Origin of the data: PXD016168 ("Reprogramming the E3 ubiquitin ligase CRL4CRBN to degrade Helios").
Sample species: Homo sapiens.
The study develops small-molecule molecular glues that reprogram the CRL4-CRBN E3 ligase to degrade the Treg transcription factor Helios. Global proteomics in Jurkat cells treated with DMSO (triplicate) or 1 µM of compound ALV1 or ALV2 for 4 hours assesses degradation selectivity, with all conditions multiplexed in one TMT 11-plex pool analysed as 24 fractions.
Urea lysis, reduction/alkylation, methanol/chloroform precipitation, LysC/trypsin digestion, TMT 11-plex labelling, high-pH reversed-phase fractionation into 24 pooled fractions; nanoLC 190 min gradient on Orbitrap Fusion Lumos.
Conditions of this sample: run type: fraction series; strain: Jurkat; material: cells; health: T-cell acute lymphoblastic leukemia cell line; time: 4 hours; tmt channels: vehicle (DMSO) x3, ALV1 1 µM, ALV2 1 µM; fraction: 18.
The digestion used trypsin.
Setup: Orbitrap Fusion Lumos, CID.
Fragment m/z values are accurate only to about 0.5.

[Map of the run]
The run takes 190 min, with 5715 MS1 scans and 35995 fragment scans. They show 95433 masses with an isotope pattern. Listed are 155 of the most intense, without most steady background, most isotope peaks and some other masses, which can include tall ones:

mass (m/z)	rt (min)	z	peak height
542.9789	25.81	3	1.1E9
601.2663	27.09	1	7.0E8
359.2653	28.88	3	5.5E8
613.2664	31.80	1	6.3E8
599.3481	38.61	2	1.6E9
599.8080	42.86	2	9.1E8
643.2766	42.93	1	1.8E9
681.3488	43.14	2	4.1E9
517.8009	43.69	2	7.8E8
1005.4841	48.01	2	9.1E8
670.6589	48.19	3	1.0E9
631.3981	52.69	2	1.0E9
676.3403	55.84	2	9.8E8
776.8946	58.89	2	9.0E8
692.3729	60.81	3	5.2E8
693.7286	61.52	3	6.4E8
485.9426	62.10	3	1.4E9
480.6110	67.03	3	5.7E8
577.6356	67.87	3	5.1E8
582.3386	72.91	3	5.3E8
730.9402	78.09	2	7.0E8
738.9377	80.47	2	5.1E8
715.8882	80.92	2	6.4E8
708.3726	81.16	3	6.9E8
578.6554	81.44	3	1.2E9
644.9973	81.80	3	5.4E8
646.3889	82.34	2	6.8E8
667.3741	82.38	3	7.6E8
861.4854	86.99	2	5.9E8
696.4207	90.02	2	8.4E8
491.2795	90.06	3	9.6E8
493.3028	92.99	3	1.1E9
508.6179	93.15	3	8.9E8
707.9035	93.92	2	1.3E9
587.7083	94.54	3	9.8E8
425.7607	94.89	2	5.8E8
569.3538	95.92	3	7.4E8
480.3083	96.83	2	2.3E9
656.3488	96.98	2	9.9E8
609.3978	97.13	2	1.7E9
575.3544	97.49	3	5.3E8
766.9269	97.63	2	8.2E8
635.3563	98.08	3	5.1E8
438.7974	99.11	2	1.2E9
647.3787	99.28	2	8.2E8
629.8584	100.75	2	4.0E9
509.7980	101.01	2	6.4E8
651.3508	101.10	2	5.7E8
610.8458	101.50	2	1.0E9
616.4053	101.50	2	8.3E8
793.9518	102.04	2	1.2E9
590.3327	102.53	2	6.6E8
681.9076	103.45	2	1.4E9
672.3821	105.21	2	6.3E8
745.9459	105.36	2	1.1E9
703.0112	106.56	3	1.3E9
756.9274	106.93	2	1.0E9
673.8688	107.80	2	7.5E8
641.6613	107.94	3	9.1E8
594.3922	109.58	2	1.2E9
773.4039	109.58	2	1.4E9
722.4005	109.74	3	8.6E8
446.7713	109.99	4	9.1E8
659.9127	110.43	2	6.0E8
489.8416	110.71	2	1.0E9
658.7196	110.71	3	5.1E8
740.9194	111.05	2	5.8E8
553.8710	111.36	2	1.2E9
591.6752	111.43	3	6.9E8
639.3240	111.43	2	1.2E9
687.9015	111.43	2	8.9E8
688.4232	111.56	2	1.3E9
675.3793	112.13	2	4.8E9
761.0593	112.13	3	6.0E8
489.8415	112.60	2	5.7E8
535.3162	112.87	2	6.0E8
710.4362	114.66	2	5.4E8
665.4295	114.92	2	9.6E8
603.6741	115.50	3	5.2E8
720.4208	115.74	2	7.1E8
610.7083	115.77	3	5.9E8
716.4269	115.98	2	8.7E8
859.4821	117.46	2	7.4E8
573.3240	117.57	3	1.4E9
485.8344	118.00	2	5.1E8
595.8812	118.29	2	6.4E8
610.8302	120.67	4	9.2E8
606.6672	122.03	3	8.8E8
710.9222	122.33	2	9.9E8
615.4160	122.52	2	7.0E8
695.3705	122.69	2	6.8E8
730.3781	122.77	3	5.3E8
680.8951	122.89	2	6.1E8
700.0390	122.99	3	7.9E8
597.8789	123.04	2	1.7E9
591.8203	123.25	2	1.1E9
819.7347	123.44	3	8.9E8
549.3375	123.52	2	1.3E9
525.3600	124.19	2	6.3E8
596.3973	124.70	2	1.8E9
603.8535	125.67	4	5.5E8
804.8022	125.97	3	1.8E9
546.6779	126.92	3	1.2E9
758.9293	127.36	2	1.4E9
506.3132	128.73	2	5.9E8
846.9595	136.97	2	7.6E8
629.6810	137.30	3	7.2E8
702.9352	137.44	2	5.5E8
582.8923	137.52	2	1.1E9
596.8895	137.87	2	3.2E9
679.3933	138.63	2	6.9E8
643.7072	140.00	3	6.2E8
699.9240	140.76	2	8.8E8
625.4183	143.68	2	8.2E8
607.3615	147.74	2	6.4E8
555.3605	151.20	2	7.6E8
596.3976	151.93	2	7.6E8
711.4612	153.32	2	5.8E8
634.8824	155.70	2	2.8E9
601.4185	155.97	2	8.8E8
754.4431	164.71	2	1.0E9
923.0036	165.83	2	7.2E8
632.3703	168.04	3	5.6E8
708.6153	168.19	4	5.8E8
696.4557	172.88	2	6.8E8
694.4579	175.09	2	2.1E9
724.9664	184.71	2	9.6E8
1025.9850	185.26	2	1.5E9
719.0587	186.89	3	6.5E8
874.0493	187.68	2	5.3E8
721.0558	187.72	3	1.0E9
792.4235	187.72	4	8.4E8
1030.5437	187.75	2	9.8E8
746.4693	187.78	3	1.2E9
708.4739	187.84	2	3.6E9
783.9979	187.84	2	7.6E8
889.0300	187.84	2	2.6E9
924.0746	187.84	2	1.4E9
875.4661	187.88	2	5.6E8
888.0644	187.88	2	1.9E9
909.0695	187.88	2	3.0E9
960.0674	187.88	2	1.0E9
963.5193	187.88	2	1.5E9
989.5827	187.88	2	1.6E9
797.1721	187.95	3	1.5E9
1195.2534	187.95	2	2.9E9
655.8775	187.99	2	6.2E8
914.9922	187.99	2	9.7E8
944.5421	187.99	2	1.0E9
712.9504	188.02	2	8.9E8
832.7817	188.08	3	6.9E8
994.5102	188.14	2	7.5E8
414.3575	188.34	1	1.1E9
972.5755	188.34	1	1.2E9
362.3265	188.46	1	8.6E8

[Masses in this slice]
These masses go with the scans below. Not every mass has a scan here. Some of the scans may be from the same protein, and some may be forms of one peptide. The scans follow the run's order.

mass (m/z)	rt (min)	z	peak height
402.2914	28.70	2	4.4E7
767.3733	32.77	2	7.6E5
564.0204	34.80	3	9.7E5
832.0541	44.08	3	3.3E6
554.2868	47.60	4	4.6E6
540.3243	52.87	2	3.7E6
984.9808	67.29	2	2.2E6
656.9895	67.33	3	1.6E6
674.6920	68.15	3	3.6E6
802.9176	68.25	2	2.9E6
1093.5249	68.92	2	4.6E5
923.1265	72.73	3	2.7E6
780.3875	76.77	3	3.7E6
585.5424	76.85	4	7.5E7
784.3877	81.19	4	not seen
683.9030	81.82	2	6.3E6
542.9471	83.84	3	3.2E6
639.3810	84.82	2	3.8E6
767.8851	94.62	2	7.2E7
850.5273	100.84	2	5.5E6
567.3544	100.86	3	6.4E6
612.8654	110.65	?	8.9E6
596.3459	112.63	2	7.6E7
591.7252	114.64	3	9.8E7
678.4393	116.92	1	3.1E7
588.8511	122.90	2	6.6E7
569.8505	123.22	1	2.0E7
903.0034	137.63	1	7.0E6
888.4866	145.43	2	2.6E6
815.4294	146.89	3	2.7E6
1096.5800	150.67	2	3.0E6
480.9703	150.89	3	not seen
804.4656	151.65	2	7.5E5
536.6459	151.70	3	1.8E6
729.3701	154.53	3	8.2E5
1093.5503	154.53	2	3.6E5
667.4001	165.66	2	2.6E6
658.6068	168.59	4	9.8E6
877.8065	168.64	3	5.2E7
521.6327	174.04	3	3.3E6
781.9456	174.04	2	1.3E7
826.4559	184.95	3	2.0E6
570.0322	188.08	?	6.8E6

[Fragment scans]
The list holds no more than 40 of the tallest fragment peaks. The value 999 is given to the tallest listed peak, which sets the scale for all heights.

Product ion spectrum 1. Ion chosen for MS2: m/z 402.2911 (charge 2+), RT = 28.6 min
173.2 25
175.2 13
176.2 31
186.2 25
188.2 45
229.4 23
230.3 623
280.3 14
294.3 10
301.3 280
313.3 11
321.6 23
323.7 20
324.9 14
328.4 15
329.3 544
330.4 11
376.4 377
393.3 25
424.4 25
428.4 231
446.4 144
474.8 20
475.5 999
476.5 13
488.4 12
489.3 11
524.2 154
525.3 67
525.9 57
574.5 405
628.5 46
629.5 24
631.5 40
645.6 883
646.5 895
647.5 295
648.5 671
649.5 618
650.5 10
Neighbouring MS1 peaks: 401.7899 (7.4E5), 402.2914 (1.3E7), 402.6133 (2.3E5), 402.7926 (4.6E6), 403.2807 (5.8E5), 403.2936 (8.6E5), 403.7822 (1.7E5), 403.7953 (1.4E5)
Leading candidate: unidentified

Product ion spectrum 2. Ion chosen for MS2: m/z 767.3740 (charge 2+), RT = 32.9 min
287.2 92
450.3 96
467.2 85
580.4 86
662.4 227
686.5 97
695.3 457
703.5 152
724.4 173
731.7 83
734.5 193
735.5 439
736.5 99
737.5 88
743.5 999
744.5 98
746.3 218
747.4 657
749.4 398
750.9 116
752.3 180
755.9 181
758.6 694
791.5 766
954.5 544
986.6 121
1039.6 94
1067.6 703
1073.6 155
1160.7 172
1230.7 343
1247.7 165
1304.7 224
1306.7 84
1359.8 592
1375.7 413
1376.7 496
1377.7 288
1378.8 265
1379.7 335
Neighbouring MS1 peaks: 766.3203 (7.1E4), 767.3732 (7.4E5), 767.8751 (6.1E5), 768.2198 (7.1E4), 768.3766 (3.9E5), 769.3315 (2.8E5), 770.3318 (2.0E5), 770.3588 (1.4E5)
Leading candidate: [TMT6plex]-GSSSNEYLYER
How sure: 99%
Alternative assignments: none close
Source protein: Tetratricopeptide repeat protein 28 (TTC28, Q96AY4)
Assigned peaks:
467.2,y3
580.4,y4
743.5,y5
986.6,y7
1073.6,y8
1160.7,y9
1247.7,y10
662.4,b5
791.5,b6
954.5,b7
1067.6,b8
1230.7,b9
1359.8,b10
450.3,y3-NH3
1039.6,a8
287.2,b1 or y2-NH3
758.6,p-H2O²⁺
744.5,y5 M+1

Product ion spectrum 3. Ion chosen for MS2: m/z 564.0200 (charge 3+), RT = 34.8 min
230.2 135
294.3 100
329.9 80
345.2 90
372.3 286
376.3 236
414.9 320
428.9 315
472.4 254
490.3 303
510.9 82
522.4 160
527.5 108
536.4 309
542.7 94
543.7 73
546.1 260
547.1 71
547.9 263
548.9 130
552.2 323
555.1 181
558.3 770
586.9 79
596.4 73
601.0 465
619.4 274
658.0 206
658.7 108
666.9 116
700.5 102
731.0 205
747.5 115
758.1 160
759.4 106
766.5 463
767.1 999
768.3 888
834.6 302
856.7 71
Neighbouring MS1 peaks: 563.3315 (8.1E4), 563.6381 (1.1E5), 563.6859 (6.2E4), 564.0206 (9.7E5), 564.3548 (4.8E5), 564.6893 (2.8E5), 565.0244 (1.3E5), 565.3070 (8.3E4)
Leading candidate: [TMT6plex]-K[TMT6plex]VGISQENK[TMT6plex]
How sure: 99%
Alternative assignments: none close
Source protein: PSME3-interacting protein (PSME3IP1, Q9GZU8)
Assigned peaks:
376.3,y1
490.3,y2
619.4,y3
747.5,y4
834.6,y5
552.2,y8²⁺
294.3,b1²⁺
372.3,b3²⁺
856.7,b4
428.9,b4²⁺
536.4,b6²⁺
601.0,b7²⁺
658.0,b8²⁺
527.5,b6-H2O²⁺
472.4,b5²⁺ or y2-H2O
558.3,p-H2O³⁺

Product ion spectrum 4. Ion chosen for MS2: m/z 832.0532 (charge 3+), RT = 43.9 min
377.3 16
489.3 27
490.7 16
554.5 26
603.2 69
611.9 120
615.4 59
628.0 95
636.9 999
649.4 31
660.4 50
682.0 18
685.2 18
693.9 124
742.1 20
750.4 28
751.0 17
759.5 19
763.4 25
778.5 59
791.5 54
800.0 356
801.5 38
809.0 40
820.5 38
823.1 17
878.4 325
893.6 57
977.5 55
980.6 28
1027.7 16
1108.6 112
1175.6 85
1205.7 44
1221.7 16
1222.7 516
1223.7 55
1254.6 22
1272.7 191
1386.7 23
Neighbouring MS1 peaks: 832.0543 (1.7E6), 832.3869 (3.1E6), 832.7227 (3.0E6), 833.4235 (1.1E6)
Leading candidate: [TMT6plex]-QSGLYDSQNPPTVN[Deamidated]NC[Carbamidomethyl]AQDR
How sure: 85%
Alternative assignments: [TMT6plex]-QSGLYDSQNPPTVNN[Deamidated]C[Carbamidomethyl]AQDR (15%)
Source protein: Formin-binding protein 1 (FNBP1, Q96RU3)
Assigned peaks (first sequence):
649.4,y5
763.4,y6
878.4,y7
977.5,y8
1175.6,y10
1272.7,y11
636.9,y11²⁺
1386.7,y12
693.9,y12²⁺
801.5,y14²⁺
615.4,b4
778.5,b5
893.6,b6
980.6,b7
1108.6,b8
1222.7,b9
611.9,b9²⁺
660.4,b10²⁺
809.0,b13²⁺
1254.6,y11-H2O
628.0,y11-H2O²⁺
1205.7,b9-NH3
800.0,b13-H2O²⁺
1223.7,b9 M+1

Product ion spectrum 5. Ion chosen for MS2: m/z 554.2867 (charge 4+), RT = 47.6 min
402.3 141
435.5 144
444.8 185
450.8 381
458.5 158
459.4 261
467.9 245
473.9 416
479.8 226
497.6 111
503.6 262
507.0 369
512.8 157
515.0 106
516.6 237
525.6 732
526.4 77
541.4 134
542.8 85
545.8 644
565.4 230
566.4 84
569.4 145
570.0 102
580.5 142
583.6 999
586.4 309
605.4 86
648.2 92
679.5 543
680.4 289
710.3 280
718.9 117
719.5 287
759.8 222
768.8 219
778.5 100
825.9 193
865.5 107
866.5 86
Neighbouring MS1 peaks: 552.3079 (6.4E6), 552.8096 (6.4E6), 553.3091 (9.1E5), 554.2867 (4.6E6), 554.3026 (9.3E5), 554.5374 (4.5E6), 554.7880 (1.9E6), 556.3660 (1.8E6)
Leading candidate: [TMT6plex]-NDGYVHIHPSSVNYQVR
How sure: 99%
Alternative assignments: none close
Source protein: Putative ATP-dependent RNA helicase DHX57 (DHX57, Q6P158)
Assigned peaks:
402.3,y3
565.4,y4
865.5,y7
525.6,y9²⁺
586.4,y15³⁺
459.4,b2
458.5,b6²⁺
515.0,b7²⁺
583.6,b8²⁺
450.8,b10³⁺
679.5,y5 or b4
718.9,y12²⁺ or b11²⁺
768.8,y13²⁺ or b12²⁺
778.5,y6 or b5
566.4,y4 M+1

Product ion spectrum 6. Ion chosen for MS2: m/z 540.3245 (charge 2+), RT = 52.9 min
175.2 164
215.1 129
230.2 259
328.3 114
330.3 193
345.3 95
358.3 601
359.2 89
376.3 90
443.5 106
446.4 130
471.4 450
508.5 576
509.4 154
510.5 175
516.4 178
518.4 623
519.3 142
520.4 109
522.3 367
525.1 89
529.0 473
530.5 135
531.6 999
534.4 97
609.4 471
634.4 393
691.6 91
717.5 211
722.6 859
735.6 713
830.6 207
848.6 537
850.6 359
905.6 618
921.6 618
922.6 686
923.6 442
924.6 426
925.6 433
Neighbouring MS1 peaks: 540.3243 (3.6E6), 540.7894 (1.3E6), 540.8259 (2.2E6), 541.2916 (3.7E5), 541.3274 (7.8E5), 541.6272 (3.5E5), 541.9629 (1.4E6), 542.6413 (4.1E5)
Leading candidate: [TMT6plex]-QIYTLGR
How sure: 99%
Alternative assignments: none close
Source protein: Muskelin (MKLN1, Q9UL63)
Assigned peaks:
175.2,y1
345.3,y3
446.4,y4
609.4,y5
722.6,y6
358.3,b1
471.4,b2
634.4,b3
735.6,b4
848.6,b5
905.6,b6
215.1,y2-NH3
328.3,y3-NH3
717.5,b4-H2O
830.6,b5-H2O
330.3,a1
443.5,a2
531.6,p-H2O²⁺
359.2,b1 M+1

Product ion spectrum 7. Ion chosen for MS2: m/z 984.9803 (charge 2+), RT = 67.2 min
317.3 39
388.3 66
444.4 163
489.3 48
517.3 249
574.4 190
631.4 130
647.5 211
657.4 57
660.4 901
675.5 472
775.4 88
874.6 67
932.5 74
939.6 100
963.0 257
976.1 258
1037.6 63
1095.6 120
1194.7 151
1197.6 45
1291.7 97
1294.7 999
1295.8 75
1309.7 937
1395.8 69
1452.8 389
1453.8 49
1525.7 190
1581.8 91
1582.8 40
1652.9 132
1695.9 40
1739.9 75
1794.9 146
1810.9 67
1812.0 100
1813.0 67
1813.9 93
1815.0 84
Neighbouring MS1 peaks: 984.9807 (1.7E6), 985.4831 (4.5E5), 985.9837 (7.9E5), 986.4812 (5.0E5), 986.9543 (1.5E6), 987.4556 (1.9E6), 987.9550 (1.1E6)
Leading candidate: [TMT6plex]-SAEGTPC[Carbamidomethyl]YVDSEGIVR
How sure: 99%
Alternative assignments: none close
Source protein: WD repeat and HMG-box DNA-binding protein 1 (WDHD1, O75717)
Assigned peaks:
444.4,y4
660.4,y6
775.4,y7
874.6,y8
1037.6,y9
1197.6,y10
1294.7,y11
1395.8,y12
1452.8,y13
1581.8,y14
1652.9,y15
317.3,b1
388.3,b2
517.3,b3
574.4,b4
675.5,b5
932.5,b7
1095.6,b8
1194.7,b9
1309.7,b10
1525.7,b12
1582.8,b13
1695.9,b14
1794.9,b15
657.4,b5-H2O
1291.7,b10-H2O
489.3,a3
647.5,a5
976.1,p-H2O²⁺
1295.8,y11 M+1
1453.8,y13 M+1

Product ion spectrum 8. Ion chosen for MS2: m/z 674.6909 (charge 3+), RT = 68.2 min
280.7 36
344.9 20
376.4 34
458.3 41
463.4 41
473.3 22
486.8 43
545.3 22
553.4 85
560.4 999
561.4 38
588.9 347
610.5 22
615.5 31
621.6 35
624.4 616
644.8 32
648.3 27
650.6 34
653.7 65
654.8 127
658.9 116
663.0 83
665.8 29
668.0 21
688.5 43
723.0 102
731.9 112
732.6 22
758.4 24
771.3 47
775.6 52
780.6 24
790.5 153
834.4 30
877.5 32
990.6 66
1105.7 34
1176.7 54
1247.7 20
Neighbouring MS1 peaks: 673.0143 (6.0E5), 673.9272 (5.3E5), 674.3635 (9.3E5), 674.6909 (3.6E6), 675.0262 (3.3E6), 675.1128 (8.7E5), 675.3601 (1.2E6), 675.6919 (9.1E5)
Leading candidate: [TMT6plex]-DM[Oxidation]QGLSLDAASQPSK[TMT6plex]
How sure: 99%
Alternative assignments: none close
Source protein: Multivesicular body subunit 12A (MVB12A, Q96EY5)
Assigned peaks:
376.4,y1
463.4,y2
560.4,y3
280.7,y3²⁺
688.5,y4
344.9,y4²⁺
775.6,y5
790.5,b5
877.5,b6
990.6,b7
1105.7,b8
553.4,b8²⁺
1176.7,b9
588.9,b9²⁺
1247.7,b10
624.4,b10²⁺
668.0,b11²⁺
731.9,b12²⁺
780.6,b13²⁺
758.4,y5-NH3
486.8,b7-H2O²⁺
615.5,b10-H2O²⁺
658.9,b11-H2O²⁺
723.0,b12-H2O²⁺
561.4,y3 M+1

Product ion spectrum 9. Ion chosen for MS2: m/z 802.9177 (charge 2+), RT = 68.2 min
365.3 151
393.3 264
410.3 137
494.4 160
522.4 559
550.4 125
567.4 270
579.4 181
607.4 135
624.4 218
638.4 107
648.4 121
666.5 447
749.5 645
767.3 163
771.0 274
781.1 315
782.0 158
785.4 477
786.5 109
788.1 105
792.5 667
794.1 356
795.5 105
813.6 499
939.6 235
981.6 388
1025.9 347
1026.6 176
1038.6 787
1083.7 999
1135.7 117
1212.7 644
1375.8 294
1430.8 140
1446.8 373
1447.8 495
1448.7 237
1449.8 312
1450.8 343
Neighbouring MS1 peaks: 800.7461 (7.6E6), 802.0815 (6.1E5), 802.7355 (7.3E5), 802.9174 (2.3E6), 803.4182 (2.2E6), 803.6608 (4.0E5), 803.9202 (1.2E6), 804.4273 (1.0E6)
Leading candidate: [TMT6plex]-YEGSFPAGPPPTR
How sure: 99%
Alternative assignments: none close
Source protein: LIM domain-containing protein ajuba (AJUBA, Q96IF1)
Assigned peaks:
567.4,y5
624.4,y6
792.5,y8
939.6,y9
1026.6,y10
1083.7,y11
1212.7,y12
393.3,b1
522.4,b2
579.4,b3
666.5,b4
813.6,b5
981.6,b7
1038.6,b8
1135.7,b9
1430.8,b12
550.4,y5-NH3
648.4,b4-H2O
795.5,b5-H2O
365.3,a1
494.4,a2
638.4,a4
794.1,p-H2O²⁺

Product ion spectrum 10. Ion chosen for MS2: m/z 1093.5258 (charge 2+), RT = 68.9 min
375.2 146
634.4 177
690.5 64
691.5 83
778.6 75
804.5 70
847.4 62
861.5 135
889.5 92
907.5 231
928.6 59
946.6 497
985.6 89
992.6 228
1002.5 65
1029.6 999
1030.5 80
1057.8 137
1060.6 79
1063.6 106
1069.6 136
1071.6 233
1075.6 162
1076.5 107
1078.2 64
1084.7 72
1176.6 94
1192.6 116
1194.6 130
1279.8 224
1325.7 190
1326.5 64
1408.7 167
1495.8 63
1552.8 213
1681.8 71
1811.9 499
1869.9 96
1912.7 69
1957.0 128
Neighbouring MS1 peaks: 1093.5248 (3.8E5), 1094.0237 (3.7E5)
Leading candidate: [TMT6plex]-SSTEGSESSIMGNSIDTVR
How sure: 99%
Alternative assignments: none close
Source protein: Centrosomal protein of 97 kDa (CEP97, Q8IW35)
Assigned peaks:
375.2,y3
690.5,y6
804.5,y7
861.5,y8
992.6,y9
1192.6,y11
1279.8,y12
1408.7,y13
1495.8,y14
1552.8,y15
1681.8,y16
1869.9,y18
634.4,b4
691.5,b5
778.6,b6
907.5,b7
1194.6,b10
1325.7,b11
1811.9,b16
889.5,b7-H2O
1063.6,b9-H2O
1176.6,b10-H2O
1084.7,p-H2O²⁺

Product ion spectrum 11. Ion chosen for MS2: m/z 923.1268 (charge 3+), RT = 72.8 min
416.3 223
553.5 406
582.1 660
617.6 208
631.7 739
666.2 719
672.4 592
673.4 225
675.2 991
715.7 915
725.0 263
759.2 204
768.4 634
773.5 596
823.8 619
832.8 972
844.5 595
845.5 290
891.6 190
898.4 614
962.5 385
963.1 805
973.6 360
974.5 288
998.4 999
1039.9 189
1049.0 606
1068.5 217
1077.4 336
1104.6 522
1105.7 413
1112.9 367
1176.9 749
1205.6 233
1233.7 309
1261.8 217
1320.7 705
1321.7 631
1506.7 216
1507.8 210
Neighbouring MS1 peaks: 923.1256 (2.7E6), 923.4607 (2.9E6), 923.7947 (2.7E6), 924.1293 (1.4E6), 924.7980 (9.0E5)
Leading candidate: [TMT6plex]-K[TMT6plex]MEEEGVSVSEMEATGAQGPSR
How sure: 99%
Alternative assignments: none close
Source protein: Centromere protein T (CENPT, Q96BT3)
Assigned peaks:
416.3,y4
672.4,y7
773.5,y8
844.5,y9
973.6,y10
1104.6,y11
1233.7,y12
617.6,y12²⁺
1320.7,y13
1506.7,y15
582.1,b6²⁺
1261.8,b7
631.7,b7²⁺
675.2,b8²⁺
832.8,b11²⁺
898.4,b12²⁺
962.5,b13²⁺
998.4,b14²⁺
1049.0,b15²⁺
1077.4,b16²⁺
1112.9,b17²⁺
1176.9,b18²⁺
759.2,b10-H2O²⁺
1039.9,b15-H2O²⁺
673.4,y7 M+1
845.5,y9 M+1
1321.7,y13 M+1
1507.8,y15 M+1

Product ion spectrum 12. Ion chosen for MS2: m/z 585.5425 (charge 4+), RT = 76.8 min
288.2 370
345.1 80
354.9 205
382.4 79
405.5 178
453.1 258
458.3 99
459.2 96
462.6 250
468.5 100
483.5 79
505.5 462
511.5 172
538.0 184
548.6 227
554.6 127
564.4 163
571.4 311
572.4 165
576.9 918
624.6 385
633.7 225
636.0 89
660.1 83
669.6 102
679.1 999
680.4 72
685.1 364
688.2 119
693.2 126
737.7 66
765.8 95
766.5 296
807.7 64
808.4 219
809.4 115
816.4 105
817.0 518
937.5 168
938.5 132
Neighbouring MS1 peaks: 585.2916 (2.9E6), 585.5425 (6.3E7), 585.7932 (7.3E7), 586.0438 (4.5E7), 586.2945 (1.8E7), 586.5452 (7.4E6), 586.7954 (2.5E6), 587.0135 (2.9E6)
Leading candidate: [TMT6plex]-DLIHTGVANDHEEDFELR
How sure: 99%
Alternative assignments: none close
Source protein: Transportin-3 (TNPO3, Q9Y5L0)
Assigned peaks:
288.2,y2
564.4,y4
808.4,y6
937.5,y7
688.2,y11²⁺
737.7,y12²⁺
765.8,y13²⁺
816.4,y14²⁺
345.1,b1
458.3,b2
571.4,b3
354.9,b4²⁺
405.5,b5²⁺
483.5,b7²⁺
633.7,b10²⁺
554.6,b13³⁺
685.1,b16³⁺
680.4,a4

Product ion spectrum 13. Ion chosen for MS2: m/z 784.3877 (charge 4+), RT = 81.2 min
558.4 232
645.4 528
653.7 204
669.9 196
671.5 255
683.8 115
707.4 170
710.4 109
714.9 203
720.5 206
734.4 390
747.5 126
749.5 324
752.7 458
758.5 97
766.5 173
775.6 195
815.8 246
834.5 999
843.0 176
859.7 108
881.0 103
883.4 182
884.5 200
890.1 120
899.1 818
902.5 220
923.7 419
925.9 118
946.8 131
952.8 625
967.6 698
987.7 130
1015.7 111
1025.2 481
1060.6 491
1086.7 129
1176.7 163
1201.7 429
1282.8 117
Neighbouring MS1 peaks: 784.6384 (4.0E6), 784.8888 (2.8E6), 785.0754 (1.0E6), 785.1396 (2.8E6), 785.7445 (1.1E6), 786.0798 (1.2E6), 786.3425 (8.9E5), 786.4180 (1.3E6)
Leading candidate: [TMT6plex]-QEALSGSLADHEYTARPNAFGMAQANR
How sure: 99%
Alternative assignments: none close
Source protein: Histone lysine demethylase PHF8 (PHF8, Q9UPP1)
Assigned peaks:
747.5,y7
1176.7,y11
752.7,y14²⁺
834.5,y15²⁺
899.1,y16²⁺
967.6,y17²⁺
645.4,y17³⁺
1025.2,y18²⁺
683.8,y18³⁺
1060.6,y19²⁺
558.4,b3
671.5,b4
758.5,b5
1015.7,b8
1086.7,b9
1201.7,b10
669.9,b11²⁺
734.4,b12²⁺
890.1,y16-H2O²⁺
884.5,b7-H2O
859.7,b22³⁺ or y24³⁺
987.7,b26³⁺ or a8

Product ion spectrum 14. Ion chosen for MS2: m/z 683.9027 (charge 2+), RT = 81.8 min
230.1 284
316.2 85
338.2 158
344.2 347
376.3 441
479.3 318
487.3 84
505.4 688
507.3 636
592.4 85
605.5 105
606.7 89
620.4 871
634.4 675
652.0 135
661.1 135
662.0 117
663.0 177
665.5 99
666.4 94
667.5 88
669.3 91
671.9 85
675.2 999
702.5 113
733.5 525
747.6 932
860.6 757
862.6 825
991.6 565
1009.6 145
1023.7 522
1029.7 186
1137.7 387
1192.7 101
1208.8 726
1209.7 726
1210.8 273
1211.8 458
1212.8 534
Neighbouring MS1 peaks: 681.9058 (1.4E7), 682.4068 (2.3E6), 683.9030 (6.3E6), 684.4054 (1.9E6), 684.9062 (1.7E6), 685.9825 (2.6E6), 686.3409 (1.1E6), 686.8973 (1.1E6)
Leading candidate: [TMT6plex]-NYLLEEK[TMT6plex]
How sure: 99%
Alternative assignments: none close
Source protein: Isoform 3 of Ninein (NIN, Q8N4C6-10)
Assigned peaks:
376.3,y1
505.4,y2
634.4,y3
747.6,y4
860.6,y5
1023.7,y6
344.2,b1
507.3,b2
620.4,b3
733.5,b4
862.6,b5
991.6,b6
487.3,y2-H2O
316.2,a1
479.3,a2
592.4,a3
675.2,p-H2O²⁺

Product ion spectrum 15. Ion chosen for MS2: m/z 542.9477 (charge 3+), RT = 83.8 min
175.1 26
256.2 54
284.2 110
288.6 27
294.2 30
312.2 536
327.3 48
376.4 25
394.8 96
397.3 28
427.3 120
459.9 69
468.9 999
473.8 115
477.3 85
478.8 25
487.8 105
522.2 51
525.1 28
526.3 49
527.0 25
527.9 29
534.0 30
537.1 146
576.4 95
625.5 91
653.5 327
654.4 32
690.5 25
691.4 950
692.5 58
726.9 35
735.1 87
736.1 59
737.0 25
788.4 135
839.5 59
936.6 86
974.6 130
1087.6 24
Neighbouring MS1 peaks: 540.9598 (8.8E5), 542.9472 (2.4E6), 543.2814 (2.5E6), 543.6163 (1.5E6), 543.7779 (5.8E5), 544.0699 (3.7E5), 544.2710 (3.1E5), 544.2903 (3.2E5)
Leading candidate: [TMT6plex]-SC[Carbamidomethyl]VDPWLLDHR
How sure: 99%
Alternative assignments: none close
Source protein: RING finger protein 150 (RNF150, Q9ULK6)
Assigned peaks:
175.1,y1
312.2,y2
427.3,y3
653.5,y5
327.3,y5²⁺
839.5,y6
936.6,y7
468.9,y7²⁺
526.3,y8²⁺
477.3,b2
576.4,b3
691.4,b4
788.4,b5
394.8,b5²⁺
974.6,b6
487.8,b6²⁺
1087.6,b7
726.9,b10²⁺
294.2,y2-H2O
459.9,y7-H2O²⁺
478.8,b6-H2O²⁺
537.1,p-H2O³⁺
654.4,y5 M+1
692.5,b4 M+1

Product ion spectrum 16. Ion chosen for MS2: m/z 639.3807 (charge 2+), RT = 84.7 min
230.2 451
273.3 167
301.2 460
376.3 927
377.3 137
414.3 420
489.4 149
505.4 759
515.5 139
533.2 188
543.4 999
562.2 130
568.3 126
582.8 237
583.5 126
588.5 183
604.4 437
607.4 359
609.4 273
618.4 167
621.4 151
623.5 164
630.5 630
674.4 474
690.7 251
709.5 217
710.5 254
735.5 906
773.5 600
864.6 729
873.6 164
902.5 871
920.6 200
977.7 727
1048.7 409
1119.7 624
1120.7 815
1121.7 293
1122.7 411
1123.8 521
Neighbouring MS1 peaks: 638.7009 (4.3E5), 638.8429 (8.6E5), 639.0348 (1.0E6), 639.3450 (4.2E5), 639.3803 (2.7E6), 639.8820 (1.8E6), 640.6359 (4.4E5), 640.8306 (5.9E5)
Leading candidate: [TMT6plex]-ALEMVEK[TMT6plex]
How sure: 99%
Alternative assignments: none close
Source protein: Centromere protein T (CENPT, Q96BT3)
Assigned peaks:
376.3,y1
505.4,y2
604.4,y3
735.5,y4
864.6,y5
977.7,y6
489.4,y6²⁺
301.2,b1
414.3,b2
543.4,b3
674.4,b4
773.5,b5
902.5,b6
273.3,a1
515.5,a3
630.5,p-H2O²⁺
377.3,y1 M+1

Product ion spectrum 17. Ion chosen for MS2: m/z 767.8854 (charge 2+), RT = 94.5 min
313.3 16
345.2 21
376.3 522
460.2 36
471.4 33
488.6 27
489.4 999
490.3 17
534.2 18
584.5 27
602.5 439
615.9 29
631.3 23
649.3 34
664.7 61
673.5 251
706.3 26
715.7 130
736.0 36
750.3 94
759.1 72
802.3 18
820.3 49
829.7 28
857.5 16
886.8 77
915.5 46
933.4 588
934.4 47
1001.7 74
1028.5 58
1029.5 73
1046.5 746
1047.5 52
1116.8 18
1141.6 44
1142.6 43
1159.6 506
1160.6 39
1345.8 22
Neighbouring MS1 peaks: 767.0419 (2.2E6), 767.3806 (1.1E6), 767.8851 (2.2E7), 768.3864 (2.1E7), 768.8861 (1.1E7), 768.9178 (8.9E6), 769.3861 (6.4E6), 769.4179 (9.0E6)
Leading candidate: [Acetyl]-M[Oxidation]DGGDDGNLIIK[TMT6plex]
How sure: 99%
Alternative assignments: none close
Source protein: PSME3-interacting protein (PSME3IP1, Q9GZU8)
Assigned peaks:
376.3,y1
489.4,y2
602.5,y3
715.7,y4
829.7,y5
886.8,y6
1001.7,y7
1116.8,y8
615.9,y10²⁺
1345.8,y11
673.5,y11²⁺
534.2,b5
649.3,b6
706.3,b7
820.3,b8
933.4,b9
1046.5,b10
1159.6,b11
471.4,y2-H2O
584.5,y3-H2O
345.2,b3-NH3
631.3,b6-H2O
802.3,b8-H2O
915.5,b9-H2O
1028.5,b10-H2O
1029.5,b10-NH3
1141.6,b11-H2O
759.1,p-H2O²⁺
490.3,y2 M+1
934.4,b9 M+1
1047.5,b10 M+1
1160.6,b11 M+1

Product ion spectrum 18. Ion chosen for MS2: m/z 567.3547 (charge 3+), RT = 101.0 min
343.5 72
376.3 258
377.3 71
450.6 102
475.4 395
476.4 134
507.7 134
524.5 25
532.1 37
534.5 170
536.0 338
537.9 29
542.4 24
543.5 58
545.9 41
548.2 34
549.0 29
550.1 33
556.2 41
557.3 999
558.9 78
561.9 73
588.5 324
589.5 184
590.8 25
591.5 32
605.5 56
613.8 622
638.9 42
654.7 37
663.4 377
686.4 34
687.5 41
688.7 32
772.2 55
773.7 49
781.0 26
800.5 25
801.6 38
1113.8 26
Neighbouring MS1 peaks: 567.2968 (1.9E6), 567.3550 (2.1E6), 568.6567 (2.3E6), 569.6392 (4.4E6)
Leading candidate: [TMT6plex]-AGQTVNVNVIVK[TMT6plex]
How sure: 99%
Alternative assignments: none close
Source protein: Claspin (CLSPN, Q9HAW4)
Assigned peaks:
376.3,y1
475.4,y2
588.5,y3
687.5,y4
801.6,y5
1113.8,y8
686.4,b5
800.5,b6
613.8,b10²⁺
663.4,b11²⁺
450.6,b7²⁺ or y6²⁺
507.7,b8²⁺ or y7²⁺
557.3,b9²⁺ or y8²⁺
377.3,y1 M+1
476.4,y2 M+1

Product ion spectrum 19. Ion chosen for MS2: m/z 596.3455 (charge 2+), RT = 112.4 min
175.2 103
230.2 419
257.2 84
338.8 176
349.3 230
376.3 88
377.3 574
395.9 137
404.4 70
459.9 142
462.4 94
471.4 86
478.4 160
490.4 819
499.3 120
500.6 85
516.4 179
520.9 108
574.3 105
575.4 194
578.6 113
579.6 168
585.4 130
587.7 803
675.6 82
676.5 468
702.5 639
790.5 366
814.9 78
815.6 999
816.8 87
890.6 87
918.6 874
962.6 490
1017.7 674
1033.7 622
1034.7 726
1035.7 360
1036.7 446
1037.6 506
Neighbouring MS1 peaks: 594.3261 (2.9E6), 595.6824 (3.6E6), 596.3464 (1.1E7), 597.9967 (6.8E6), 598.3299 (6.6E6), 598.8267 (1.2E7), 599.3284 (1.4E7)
Leading candidate: [TMT6plex]-FLWNQVR
How sure: 99%
Alternative assignments: none close
Source protein: Centrosomal protein of 97 kDa (CEP97, Q8IW35)
Assigned peaks:
175.2,y1
516.4,y4
702.5,y5
815.6,y6
377.3,b1
490.4,b2
676.5,b3
790.5,b4
918.6,b5
1017.7,b6
257.2,y2-NH3
499.3,y4-NH3
349.3,a1
462.4,a2
890.6,a5
587.7,p-H2O²⁺
816.8,y6 M+1

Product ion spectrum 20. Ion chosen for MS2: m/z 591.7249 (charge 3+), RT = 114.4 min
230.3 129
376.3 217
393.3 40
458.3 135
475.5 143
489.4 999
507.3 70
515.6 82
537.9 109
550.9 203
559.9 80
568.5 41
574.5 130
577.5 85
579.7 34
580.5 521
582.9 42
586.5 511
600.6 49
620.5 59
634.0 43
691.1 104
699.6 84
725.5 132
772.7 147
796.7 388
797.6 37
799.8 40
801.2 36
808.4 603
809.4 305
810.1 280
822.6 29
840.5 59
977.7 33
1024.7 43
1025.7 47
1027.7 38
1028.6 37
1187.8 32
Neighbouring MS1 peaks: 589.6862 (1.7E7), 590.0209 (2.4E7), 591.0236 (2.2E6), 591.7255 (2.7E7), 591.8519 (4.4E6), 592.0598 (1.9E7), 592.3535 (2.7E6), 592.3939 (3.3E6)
Leading candidate: [TMT6plex]-YNLK[TMT6plex]PIPLK[TMT6plex]
How sure: 99%
Alternative assignments: none close
Source protein: Serine/threonine-protein phosphatase 1 regulatory subunit 10 (PPP1R10, Q96QC0)
Assigned peaks:
376.3,y1
489.4,y2
586.5,y3
699.6,y4
796.7,y5
577.5,y6²⁺
393.3,b1
507.3,b2
620.5,b3
977.7,b4
537.9,b5²⁺
1187.8,b6
797.6,y5 M+1

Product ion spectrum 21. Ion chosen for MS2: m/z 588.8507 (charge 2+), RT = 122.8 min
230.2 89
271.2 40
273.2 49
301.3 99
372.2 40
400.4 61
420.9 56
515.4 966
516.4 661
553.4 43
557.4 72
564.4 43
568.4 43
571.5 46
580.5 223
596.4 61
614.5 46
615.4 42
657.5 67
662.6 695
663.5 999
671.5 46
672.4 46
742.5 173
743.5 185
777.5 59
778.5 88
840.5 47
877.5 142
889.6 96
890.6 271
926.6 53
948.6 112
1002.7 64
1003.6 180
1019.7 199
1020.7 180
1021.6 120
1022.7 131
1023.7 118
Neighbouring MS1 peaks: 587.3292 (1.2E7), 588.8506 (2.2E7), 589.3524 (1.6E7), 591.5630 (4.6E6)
Leading candidate: [TMT6plex]-AVDVGAFLR
How sure: 99%
Alternative assignments: none close
Source protein: Centromere protein T (CENPT, Q96BT3)
Assigned peaks:
662.6,y6
777.5,y7
301.3,b1
400.4,b2
515.4,b3
614.5,b4
671.5,b5
742.5,b6
889.6,b7
1002.7,b8
271.2,y2-NH3
596.4,b4-H2O
273.2,a1

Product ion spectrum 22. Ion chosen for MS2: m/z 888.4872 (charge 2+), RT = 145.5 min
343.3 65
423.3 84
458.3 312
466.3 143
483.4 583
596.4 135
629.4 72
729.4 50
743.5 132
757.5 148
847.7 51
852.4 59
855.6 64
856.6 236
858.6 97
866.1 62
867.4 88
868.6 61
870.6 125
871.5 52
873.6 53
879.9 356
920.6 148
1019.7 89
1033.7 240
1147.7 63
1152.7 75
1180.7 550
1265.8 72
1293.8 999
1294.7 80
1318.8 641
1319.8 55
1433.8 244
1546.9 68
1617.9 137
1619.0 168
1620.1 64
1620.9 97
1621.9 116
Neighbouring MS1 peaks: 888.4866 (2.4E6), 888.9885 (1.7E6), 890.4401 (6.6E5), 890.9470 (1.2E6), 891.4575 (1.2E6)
Leading candidate: [TMT6plex]-LDGNQYLFLPPNR
How sure: 99%
Alternative assignments: none close
Source protein: NAD-dependent protein deacetylase sirtuin-1 (SIRT1, Q96EB6)
Assigned peaks:
483.4,y4
596.4,y5
743.5,y6
856.6,y7
1019.7,y8
1147.7,y9
1318.8,y11
1433.8,y12
343.3,b1
458.3,b2
629.4,b4
757.5,b5
920.6,b6
1033.7,b7
1180.7,b8
1293.8,b9
466.3,y4-NH3
729.4,a5
1152.7,a8
1265.8,a9
879.9,p-H2O²⁺
1294.7,b9 M+1
1319.8,y11 M+1

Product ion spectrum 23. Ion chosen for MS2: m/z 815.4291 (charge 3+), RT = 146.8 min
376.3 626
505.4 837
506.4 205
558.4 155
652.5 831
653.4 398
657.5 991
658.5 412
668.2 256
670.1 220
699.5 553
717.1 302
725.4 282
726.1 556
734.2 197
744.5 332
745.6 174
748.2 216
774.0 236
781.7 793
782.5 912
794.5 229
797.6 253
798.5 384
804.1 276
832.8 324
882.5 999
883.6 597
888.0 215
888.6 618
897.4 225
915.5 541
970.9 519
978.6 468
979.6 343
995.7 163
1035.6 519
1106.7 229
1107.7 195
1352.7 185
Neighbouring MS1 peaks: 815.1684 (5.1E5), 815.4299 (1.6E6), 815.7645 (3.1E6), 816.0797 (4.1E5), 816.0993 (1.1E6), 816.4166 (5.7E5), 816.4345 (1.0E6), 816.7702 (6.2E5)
Leading candidate: [TMT6plex]-TNLVSAYQNNDITEFEK[TMT6plex]
How sure: 99%
Alternative assignments: none close
Source protein: COP9 signalosome complex subunit 2 (COPS2, P61201)
Assigned peaks:
376.3,y1
505.4,y2
652.5,y3
882.5,y5
995.7,y6
670.1,y9²⁺
734.2,y10²⁺
558.4,b3
657.5,b4
744.5,b5
978.6,b7
1106.7,b8
668.2,b10²⁺
832.8,b13²⁺
897.4,b14²⁺
970.9,b15²⁺
797.6,b6-H2O
798.5,b6-NH3
888.0,b14-H2O²⁺
781.7,y4 or b12²⁺
506.4,y2 M+1
653.4,y3 M+1
658.5,b4 M+1
745.6,b5 M+1
883.6,y5 M+1
979.6,b7 M+1
1107.7,b8 M+1

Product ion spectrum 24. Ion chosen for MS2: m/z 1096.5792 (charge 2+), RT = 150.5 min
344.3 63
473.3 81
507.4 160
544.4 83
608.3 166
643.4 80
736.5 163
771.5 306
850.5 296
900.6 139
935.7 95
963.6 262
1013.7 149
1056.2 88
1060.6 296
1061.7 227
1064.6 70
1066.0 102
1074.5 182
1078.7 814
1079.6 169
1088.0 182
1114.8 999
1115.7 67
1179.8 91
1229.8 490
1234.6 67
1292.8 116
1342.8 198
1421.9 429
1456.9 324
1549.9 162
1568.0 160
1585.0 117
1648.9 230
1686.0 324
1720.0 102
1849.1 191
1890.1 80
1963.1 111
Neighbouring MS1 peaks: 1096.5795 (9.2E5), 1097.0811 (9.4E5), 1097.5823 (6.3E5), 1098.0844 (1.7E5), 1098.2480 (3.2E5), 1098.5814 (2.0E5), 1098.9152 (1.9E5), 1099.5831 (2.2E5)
Leading candidate: [TMT6plex]-NYTQNIDTLEQVAGIQR
How sure: 99%
Alternative assignments: none close
Source protein: NAD-dependent protein deacetylase sirtuin-1 (SIRT1, Q96EB6)
Assigned peaks:
473.3,y4
544.4,y5
643.4,y6
771.5,y7
900.6,y8
1013.7,y9
1114.8,y10
1229.8,y11
1342.8,y12
1456.9,y13
1585.0,y14
1686.0,y15
1849.1,y16
344.3,b1
507.4,b2
608.3,b3
736.5,b4
850.5,b5
963.6,b6
1078.7,b7
1179.8,b8
1292.8,b9
1421.9,b10
1549.9,b11
1648.9,b12
1720.0,b13
1890.1,b15
1568.0,y14-NH3
1060.6,b7-H2O
935.7,a6
1088.0,p-H2O²⁺
1079.6,b7 M+1
1115.7,y10 M+1

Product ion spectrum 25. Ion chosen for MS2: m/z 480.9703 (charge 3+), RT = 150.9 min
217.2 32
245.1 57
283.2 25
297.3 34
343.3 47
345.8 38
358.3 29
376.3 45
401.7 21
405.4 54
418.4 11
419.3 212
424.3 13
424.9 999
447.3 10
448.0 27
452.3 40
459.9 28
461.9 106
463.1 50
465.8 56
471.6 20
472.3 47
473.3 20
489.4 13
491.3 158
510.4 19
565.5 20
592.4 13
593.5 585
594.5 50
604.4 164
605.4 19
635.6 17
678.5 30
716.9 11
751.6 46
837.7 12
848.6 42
Leading candidate: [TMT6plex]-IHIPFIS[Formyl]K[TMT6plex]
How sure: 90%
Alternative assignments: none close
Source protein: COP9 signalosome complex subunit 2 (COPS2, P61201)
Assigned peaks:
491.3,y2
604.4,y3
751.6,y4
848.6,y5
424.9,y5²⁺
343.3,b1
593.5,b3
297.3,b3²⁺
345.8,b4²⁺
419.3,b5²⁺
358.3,y1-H2O
472.3,y6-H2O²⁺
452.3,a2
594.5,b3 M+1
605.4,y3 M+1

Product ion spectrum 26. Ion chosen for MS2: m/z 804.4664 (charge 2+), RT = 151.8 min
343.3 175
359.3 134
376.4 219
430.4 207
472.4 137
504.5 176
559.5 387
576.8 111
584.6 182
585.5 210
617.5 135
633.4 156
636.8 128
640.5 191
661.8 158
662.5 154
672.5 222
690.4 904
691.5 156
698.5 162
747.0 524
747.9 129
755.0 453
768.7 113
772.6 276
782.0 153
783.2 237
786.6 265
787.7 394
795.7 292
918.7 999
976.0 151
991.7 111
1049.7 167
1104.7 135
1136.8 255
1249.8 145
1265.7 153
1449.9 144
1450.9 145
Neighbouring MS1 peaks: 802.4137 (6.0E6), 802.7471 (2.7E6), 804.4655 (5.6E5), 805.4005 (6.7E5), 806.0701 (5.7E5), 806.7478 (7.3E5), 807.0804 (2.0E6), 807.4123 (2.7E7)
Leading candidate: [TMT6plex]-ELSMPGFIQK[TMT6plex]
How sure: 99%
Alternative assignments: none close
Source protein: CST complex subunit CTC1 (CTC1, Q2NKJ3)
Assigned peaks:
376.4,y1
504.5,y2
617.5,y3
918.7,y6
1049.7,y7
1136.8,y8
1249.8,y9
359.3,b1
472.4,b2
559.5,b3
690.4,b4
787.7,b5
991.7,b7
1104.7,b8
672.5,b4-H2O
662.5,a4
795.7,p-H2O²⁺
691.5,b4 M+1

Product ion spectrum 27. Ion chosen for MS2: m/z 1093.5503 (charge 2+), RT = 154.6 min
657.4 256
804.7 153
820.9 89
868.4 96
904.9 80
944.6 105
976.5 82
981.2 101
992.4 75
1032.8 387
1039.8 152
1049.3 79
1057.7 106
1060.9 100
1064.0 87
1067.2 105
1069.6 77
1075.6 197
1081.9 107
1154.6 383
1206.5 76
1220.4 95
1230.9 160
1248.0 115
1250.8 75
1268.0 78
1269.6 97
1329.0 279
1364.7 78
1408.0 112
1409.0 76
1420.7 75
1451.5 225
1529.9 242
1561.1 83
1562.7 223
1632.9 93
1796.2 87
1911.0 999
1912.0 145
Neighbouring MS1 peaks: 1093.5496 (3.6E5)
Leading candidate: [TMT6plex]-LAQDFLDSQNLSAYN[Deamidated]TR
How sure: 95%
Alternative assignments: none close
Source protein: Dipeptidyl peptidase 3 (DPP3, Q9NY33)
Assigned peaks:
1154.6,y10
1269.6,y11
1529.9,y13
657.4,b4
804.7,b5
1032.8,b7
1632.9,b13
1796.2,b14
1911.0,b15
1049.3,y9-H2O
1364.7,y12-H2O
1912.0,b15 M+1

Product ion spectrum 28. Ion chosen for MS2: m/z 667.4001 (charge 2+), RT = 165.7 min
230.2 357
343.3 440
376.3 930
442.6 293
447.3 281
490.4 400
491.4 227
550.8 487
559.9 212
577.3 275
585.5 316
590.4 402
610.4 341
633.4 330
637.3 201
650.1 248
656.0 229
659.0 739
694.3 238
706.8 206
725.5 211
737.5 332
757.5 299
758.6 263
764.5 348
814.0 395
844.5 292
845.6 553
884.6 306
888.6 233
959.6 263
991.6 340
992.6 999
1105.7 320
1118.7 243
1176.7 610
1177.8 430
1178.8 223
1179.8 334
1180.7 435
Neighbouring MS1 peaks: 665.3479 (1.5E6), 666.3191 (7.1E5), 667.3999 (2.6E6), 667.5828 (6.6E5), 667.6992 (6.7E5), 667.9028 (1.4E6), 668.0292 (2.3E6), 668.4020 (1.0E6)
Leading candidate: [TMT6plex]-LFSFYAK[TMT6plex]
How sure: 99%
Alternative assignments: none close
Source protein: Centromere protein T (CENPT, Q96BT3)
Assigned peaks:
376.3,y1
447.3,y2
610.4,y3
757.5,y4
844.5,y5
991.6,y6
343.3,b1
490.4,b2
577.3,b3

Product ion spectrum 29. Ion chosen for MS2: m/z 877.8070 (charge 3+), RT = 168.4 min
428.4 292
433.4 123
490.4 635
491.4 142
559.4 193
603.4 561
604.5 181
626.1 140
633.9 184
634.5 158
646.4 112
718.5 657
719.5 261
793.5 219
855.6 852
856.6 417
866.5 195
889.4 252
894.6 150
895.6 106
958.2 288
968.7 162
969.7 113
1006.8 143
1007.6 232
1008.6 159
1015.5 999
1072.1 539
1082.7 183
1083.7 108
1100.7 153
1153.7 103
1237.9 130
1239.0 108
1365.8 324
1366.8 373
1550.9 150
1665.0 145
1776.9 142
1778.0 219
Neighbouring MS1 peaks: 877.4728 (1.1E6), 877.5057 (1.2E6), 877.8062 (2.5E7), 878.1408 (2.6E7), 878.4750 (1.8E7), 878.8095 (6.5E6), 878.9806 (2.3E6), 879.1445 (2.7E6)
Leading candidate: [TMT6plex]-TEVSFTLNEDLANIHDIGGK[TMT6plex]
How sure: 99%
Alternative assignments: none close
Source protein: General transcription factor IIF subunit 2 (GTF2F2, P13984)
Assigned peaks:
433.4,y2
490.4,y3
603.4,y4
718.5,y5
855.6,y6
428.4,y6²⁺
968.7,y7
1082.7,y8
1153.7,y9
633.9,y10²⁺
559.4,b3
646.4,b4
793.5,b5
894.6,b6
1007.6,b7
1365.8,b10
1776.9,b14
889.4,b14²⁺
866.5,a6
491.4,y3 M+1
604.5,y4 M+1
719.5,y5 M+1
856.6,y6 M+1
895.6,b6 M+1
969.7,y7 M+1
1008.6,b7 M+1
1083.7,y8 M+1

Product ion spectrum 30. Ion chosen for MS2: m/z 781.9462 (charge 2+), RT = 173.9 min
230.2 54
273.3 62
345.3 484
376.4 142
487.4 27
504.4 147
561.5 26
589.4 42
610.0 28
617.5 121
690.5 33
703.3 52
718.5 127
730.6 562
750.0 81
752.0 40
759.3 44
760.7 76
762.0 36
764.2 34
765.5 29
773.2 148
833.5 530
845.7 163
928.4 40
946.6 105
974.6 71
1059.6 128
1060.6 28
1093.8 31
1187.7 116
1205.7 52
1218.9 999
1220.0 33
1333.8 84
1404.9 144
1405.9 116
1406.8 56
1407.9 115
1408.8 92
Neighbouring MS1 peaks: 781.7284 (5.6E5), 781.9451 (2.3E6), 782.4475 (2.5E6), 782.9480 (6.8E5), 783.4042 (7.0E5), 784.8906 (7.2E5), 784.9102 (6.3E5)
Leading candidate: [TMT6plex]-DPFEDLLQK[TMT6plex]
How sure: 99%
Alternative assignments: none close
Source protein: DENN domain-containing protein 1A (DENND1A, Q8TEH3)
Assigned peaks:
376.4,y1
504.4,y2
617.5,y3
730.6,y4
845.7,y5
974.6,y6
1218.9,y8
610.0,y8²⁺
345.3,b1
589.4,b3
718.5,b4
833.5,b5
946.6,b6
1059.6,b7
1187.7,b8
487.4,y2-NH3
690.5,a4
773.2,p-H2O²⁺
1060.6,b7 M+1
1220.0,y8 M+1

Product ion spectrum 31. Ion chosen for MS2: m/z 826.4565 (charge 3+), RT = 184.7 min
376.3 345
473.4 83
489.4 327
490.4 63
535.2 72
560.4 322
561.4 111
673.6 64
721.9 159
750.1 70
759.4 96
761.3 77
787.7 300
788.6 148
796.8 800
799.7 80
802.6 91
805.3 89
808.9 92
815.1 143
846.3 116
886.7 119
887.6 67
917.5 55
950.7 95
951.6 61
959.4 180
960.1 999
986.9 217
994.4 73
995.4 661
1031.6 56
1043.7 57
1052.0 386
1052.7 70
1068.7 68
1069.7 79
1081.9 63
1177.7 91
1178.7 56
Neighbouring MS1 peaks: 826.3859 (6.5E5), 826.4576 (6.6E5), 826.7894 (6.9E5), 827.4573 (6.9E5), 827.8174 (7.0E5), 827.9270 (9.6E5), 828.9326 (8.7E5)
Leading candidate: [TMT6plex]-C[Carbamidomethyl]VELADLM[Oxidation]TQNAVNLAIK[TMT6plex]
How sure: 99%
Alternative assignments: none close
Source protein: WD repeat and HMG-box DNA-binding protein 1 (WDHD1, O75717)
Assigned peaks:
376.3,y1
560.4,y3
673.6,y4
787.7,y5
886.7,y6
802.6,b5
917.5,b6
1177.7,b8
796.8,b12²⁺
846.3,b13²⁺
959.4,b15²⁺
1052.0,b17²⁺
950.7,b15-H2O²⁺
489.4,y2 or b2
995.4,y16²⁺ or b16²⁺
561.4,y3 M+1
788.6,y5 M+1
887.6,y6 M+1
1178.7,b8 M+1

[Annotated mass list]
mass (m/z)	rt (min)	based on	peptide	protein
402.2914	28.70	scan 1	no label	-
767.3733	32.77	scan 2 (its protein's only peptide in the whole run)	[TMT6plex]-GSSSNEYLYER	TTC28 (rests on one peptide)
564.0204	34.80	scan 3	[TMT6plex]-K[TMT6plex]VGISQENK[TMT6plex]	PSME3IP1
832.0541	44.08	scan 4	[TMT6plex]-QSGLYDSQNPPTVN[Deamidated]NC[Carbamidomethyl]AQDR (site uncertain)	FNBP1
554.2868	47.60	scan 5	[TMT6plex]-NDGYVHIHPSSVNYQVR	DHX57
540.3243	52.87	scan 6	[TMT6plex]-QIYTLGR	MKLN1
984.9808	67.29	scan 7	[TMT6plex]-SAEGTPC[Carbamidomethyl]YVDSEGIVR	WDHD1
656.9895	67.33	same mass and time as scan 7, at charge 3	[TMT6plex]-SAEGTPC[Carbamidomethyl]YVDSEGIVR	WDHD1
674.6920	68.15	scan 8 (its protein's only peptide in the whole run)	[TMT6plex]-DM[Oxidation]QGLSLDAASQPSK[TMT6plex]	MVB12A (rests on one peptide)
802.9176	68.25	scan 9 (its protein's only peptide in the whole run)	[TMT6plex]-YEGSFPAGPPPTR	AJUBA (rests on one peptide)
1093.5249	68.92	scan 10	[TMT6plex]-SSTEGSESSIMGNSIDTVR	CEP97
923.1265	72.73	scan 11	[TMT6plex]-K[TMT6plex]MEEEGVSVSEMEATGAQGPSR	CENPT
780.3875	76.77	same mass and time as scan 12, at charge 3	[TMT6plex]-DLIHTGVANDHEEDFELR	TNPO3
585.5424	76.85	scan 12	[TMT6plex]-DLIHTGVANDHEEDFELR	TNPO3
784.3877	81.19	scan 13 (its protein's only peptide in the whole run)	[TMT6plex]-QEALSGSLADHEYTARPNAFGMAQANR	PHF8 (rests on one peptide)
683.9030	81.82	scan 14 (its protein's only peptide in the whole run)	[TMT6plex]-NYLLEEK[TMT6plex]	NIN (rests on one peptide)
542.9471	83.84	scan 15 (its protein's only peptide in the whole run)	[TMT6plex]-SC[Carbamidomethyl]VDPWLLDHR	RNF150 (rests on one peptide)
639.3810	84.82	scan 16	[TMT6plex]-ALEMVEK[TMT6plex]	CENPT
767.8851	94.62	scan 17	[Acetyl]-M[Oxidation]DGGDDGNLIIK[TMT6plex]	PSME3IP1
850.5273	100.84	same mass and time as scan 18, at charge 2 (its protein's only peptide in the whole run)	[TMT6plex]-AGQTVNVNVIVK[TMT6plex]	CLSPN (rests on one peptide)
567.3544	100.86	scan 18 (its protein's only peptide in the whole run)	[TMT6plex]-AGQTVNVNVIVK[TMT6plex]	CLSPN (rests on one peptide)
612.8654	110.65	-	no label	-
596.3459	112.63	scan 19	[TMT6plex]-FLWNQVR	CEP97
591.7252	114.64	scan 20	[TMT6plex]-YNLK[TMT6plex]PIPLK[TMT6plex]	PPP1R10
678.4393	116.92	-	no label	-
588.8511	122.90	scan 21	[TMT6plex]-AVDVGAFLR	CENPT
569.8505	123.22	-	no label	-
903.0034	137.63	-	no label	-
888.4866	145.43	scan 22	[TMT6plex]-LDGNQYLFLPPNR	SIRT1
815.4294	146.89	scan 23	[TMT6plex]-TNLVSAYQNNDITEFEK[TMT6plex]	COPS2
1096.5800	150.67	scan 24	[TMT6plex]-NYTQNIDTLEQVAGIQR	SIRT1
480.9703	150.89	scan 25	[TMT6plex]-IHIPFIS[Formyl]K[TMT6plex]	COPS2
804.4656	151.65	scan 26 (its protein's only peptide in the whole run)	[TMT6plex]-ELSMPGFIQK[TMT6plex]	CTC1 (rests on one peptide)
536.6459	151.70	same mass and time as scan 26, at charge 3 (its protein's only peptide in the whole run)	[TMT6plex]-ELSMPGFIQK[TMT6plex]	CTC1 (rests on one peptide)
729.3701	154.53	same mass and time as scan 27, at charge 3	[TMT6plex]-LAQDFLDSQNLSAYN[Deamidated]TR	DPP3
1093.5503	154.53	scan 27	[TMT6plex]-LAQDFLDSQNLSAYN[Deamidated]TR	DPP3
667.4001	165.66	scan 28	[TMT6plex]-LFSFYAK[TMT6plex]	CENPT
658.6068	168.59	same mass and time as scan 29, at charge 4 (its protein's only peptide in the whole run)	[TMT6plex]-TEVSFTLNEDLANIHDIGGK[TMT6plex]	GTF2F2 (rests on one peptide)
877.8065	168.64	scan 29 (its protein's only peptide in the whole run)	[TMT6plex]-TEVSFTLNEDLANIHDIGGK[TMT6plex]	GTF2F2 (rests on one peptide)
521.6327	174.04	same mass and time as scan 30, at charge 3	[TMT6plex]-DPFEDLLQK[TMT6plex]	DENND1A
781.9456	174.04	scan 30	[TMT6plex]-DPFEDLLQK[TMT6plex]	DENND1A
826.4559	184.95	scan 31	[TMT6plex]-C[Carbamidomethyl]VELADLM[Oxidation]TQNAVNLAIK[TMT6plex]	WDHD1
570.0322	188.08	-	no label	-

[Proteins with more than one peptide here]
- Scans 3 and 17: 2 peptides of PSME3-interacting protein (PSME3IP1, Q9GZU8). These scans cover residues 1-12 and 121-129 of its 254 residues.
- Scans 7 and 31: 2 peptides of WD repeat and HMG-box DNA-binding protein 1 (WDHD1, O75717). These scans cover residues 633-648 and 781-798 of its 1129 residues.
- Scans 10 and 19: 2 peptides of Centrosomal protein of 97 kDa (CEP97, Q8IW35). These scans cover residues 627-633 and 723-741 of its 865 residues.
- Scans 11, 16, 21 and 28: 4 peptides of Centromere protein T (CENPT, Q96BT3). These scans cover residues 216-224, 336-357, 466-472 and 479-485 of its 561 residues.
- Scans 22 and 24: 2 peptides of NAD-dependent protein deacetylase sirtuin-1 (SIRT1, Q96EB6). These scans cover residues 342-358 and 637-649 of its 747 residues.
- Scans 23 and 25: 2 peptides of COP9 signalosome complex subunit 2 (COPS2, P61201). These scans cover residues 312-328 and 369-376 of its 443 residues.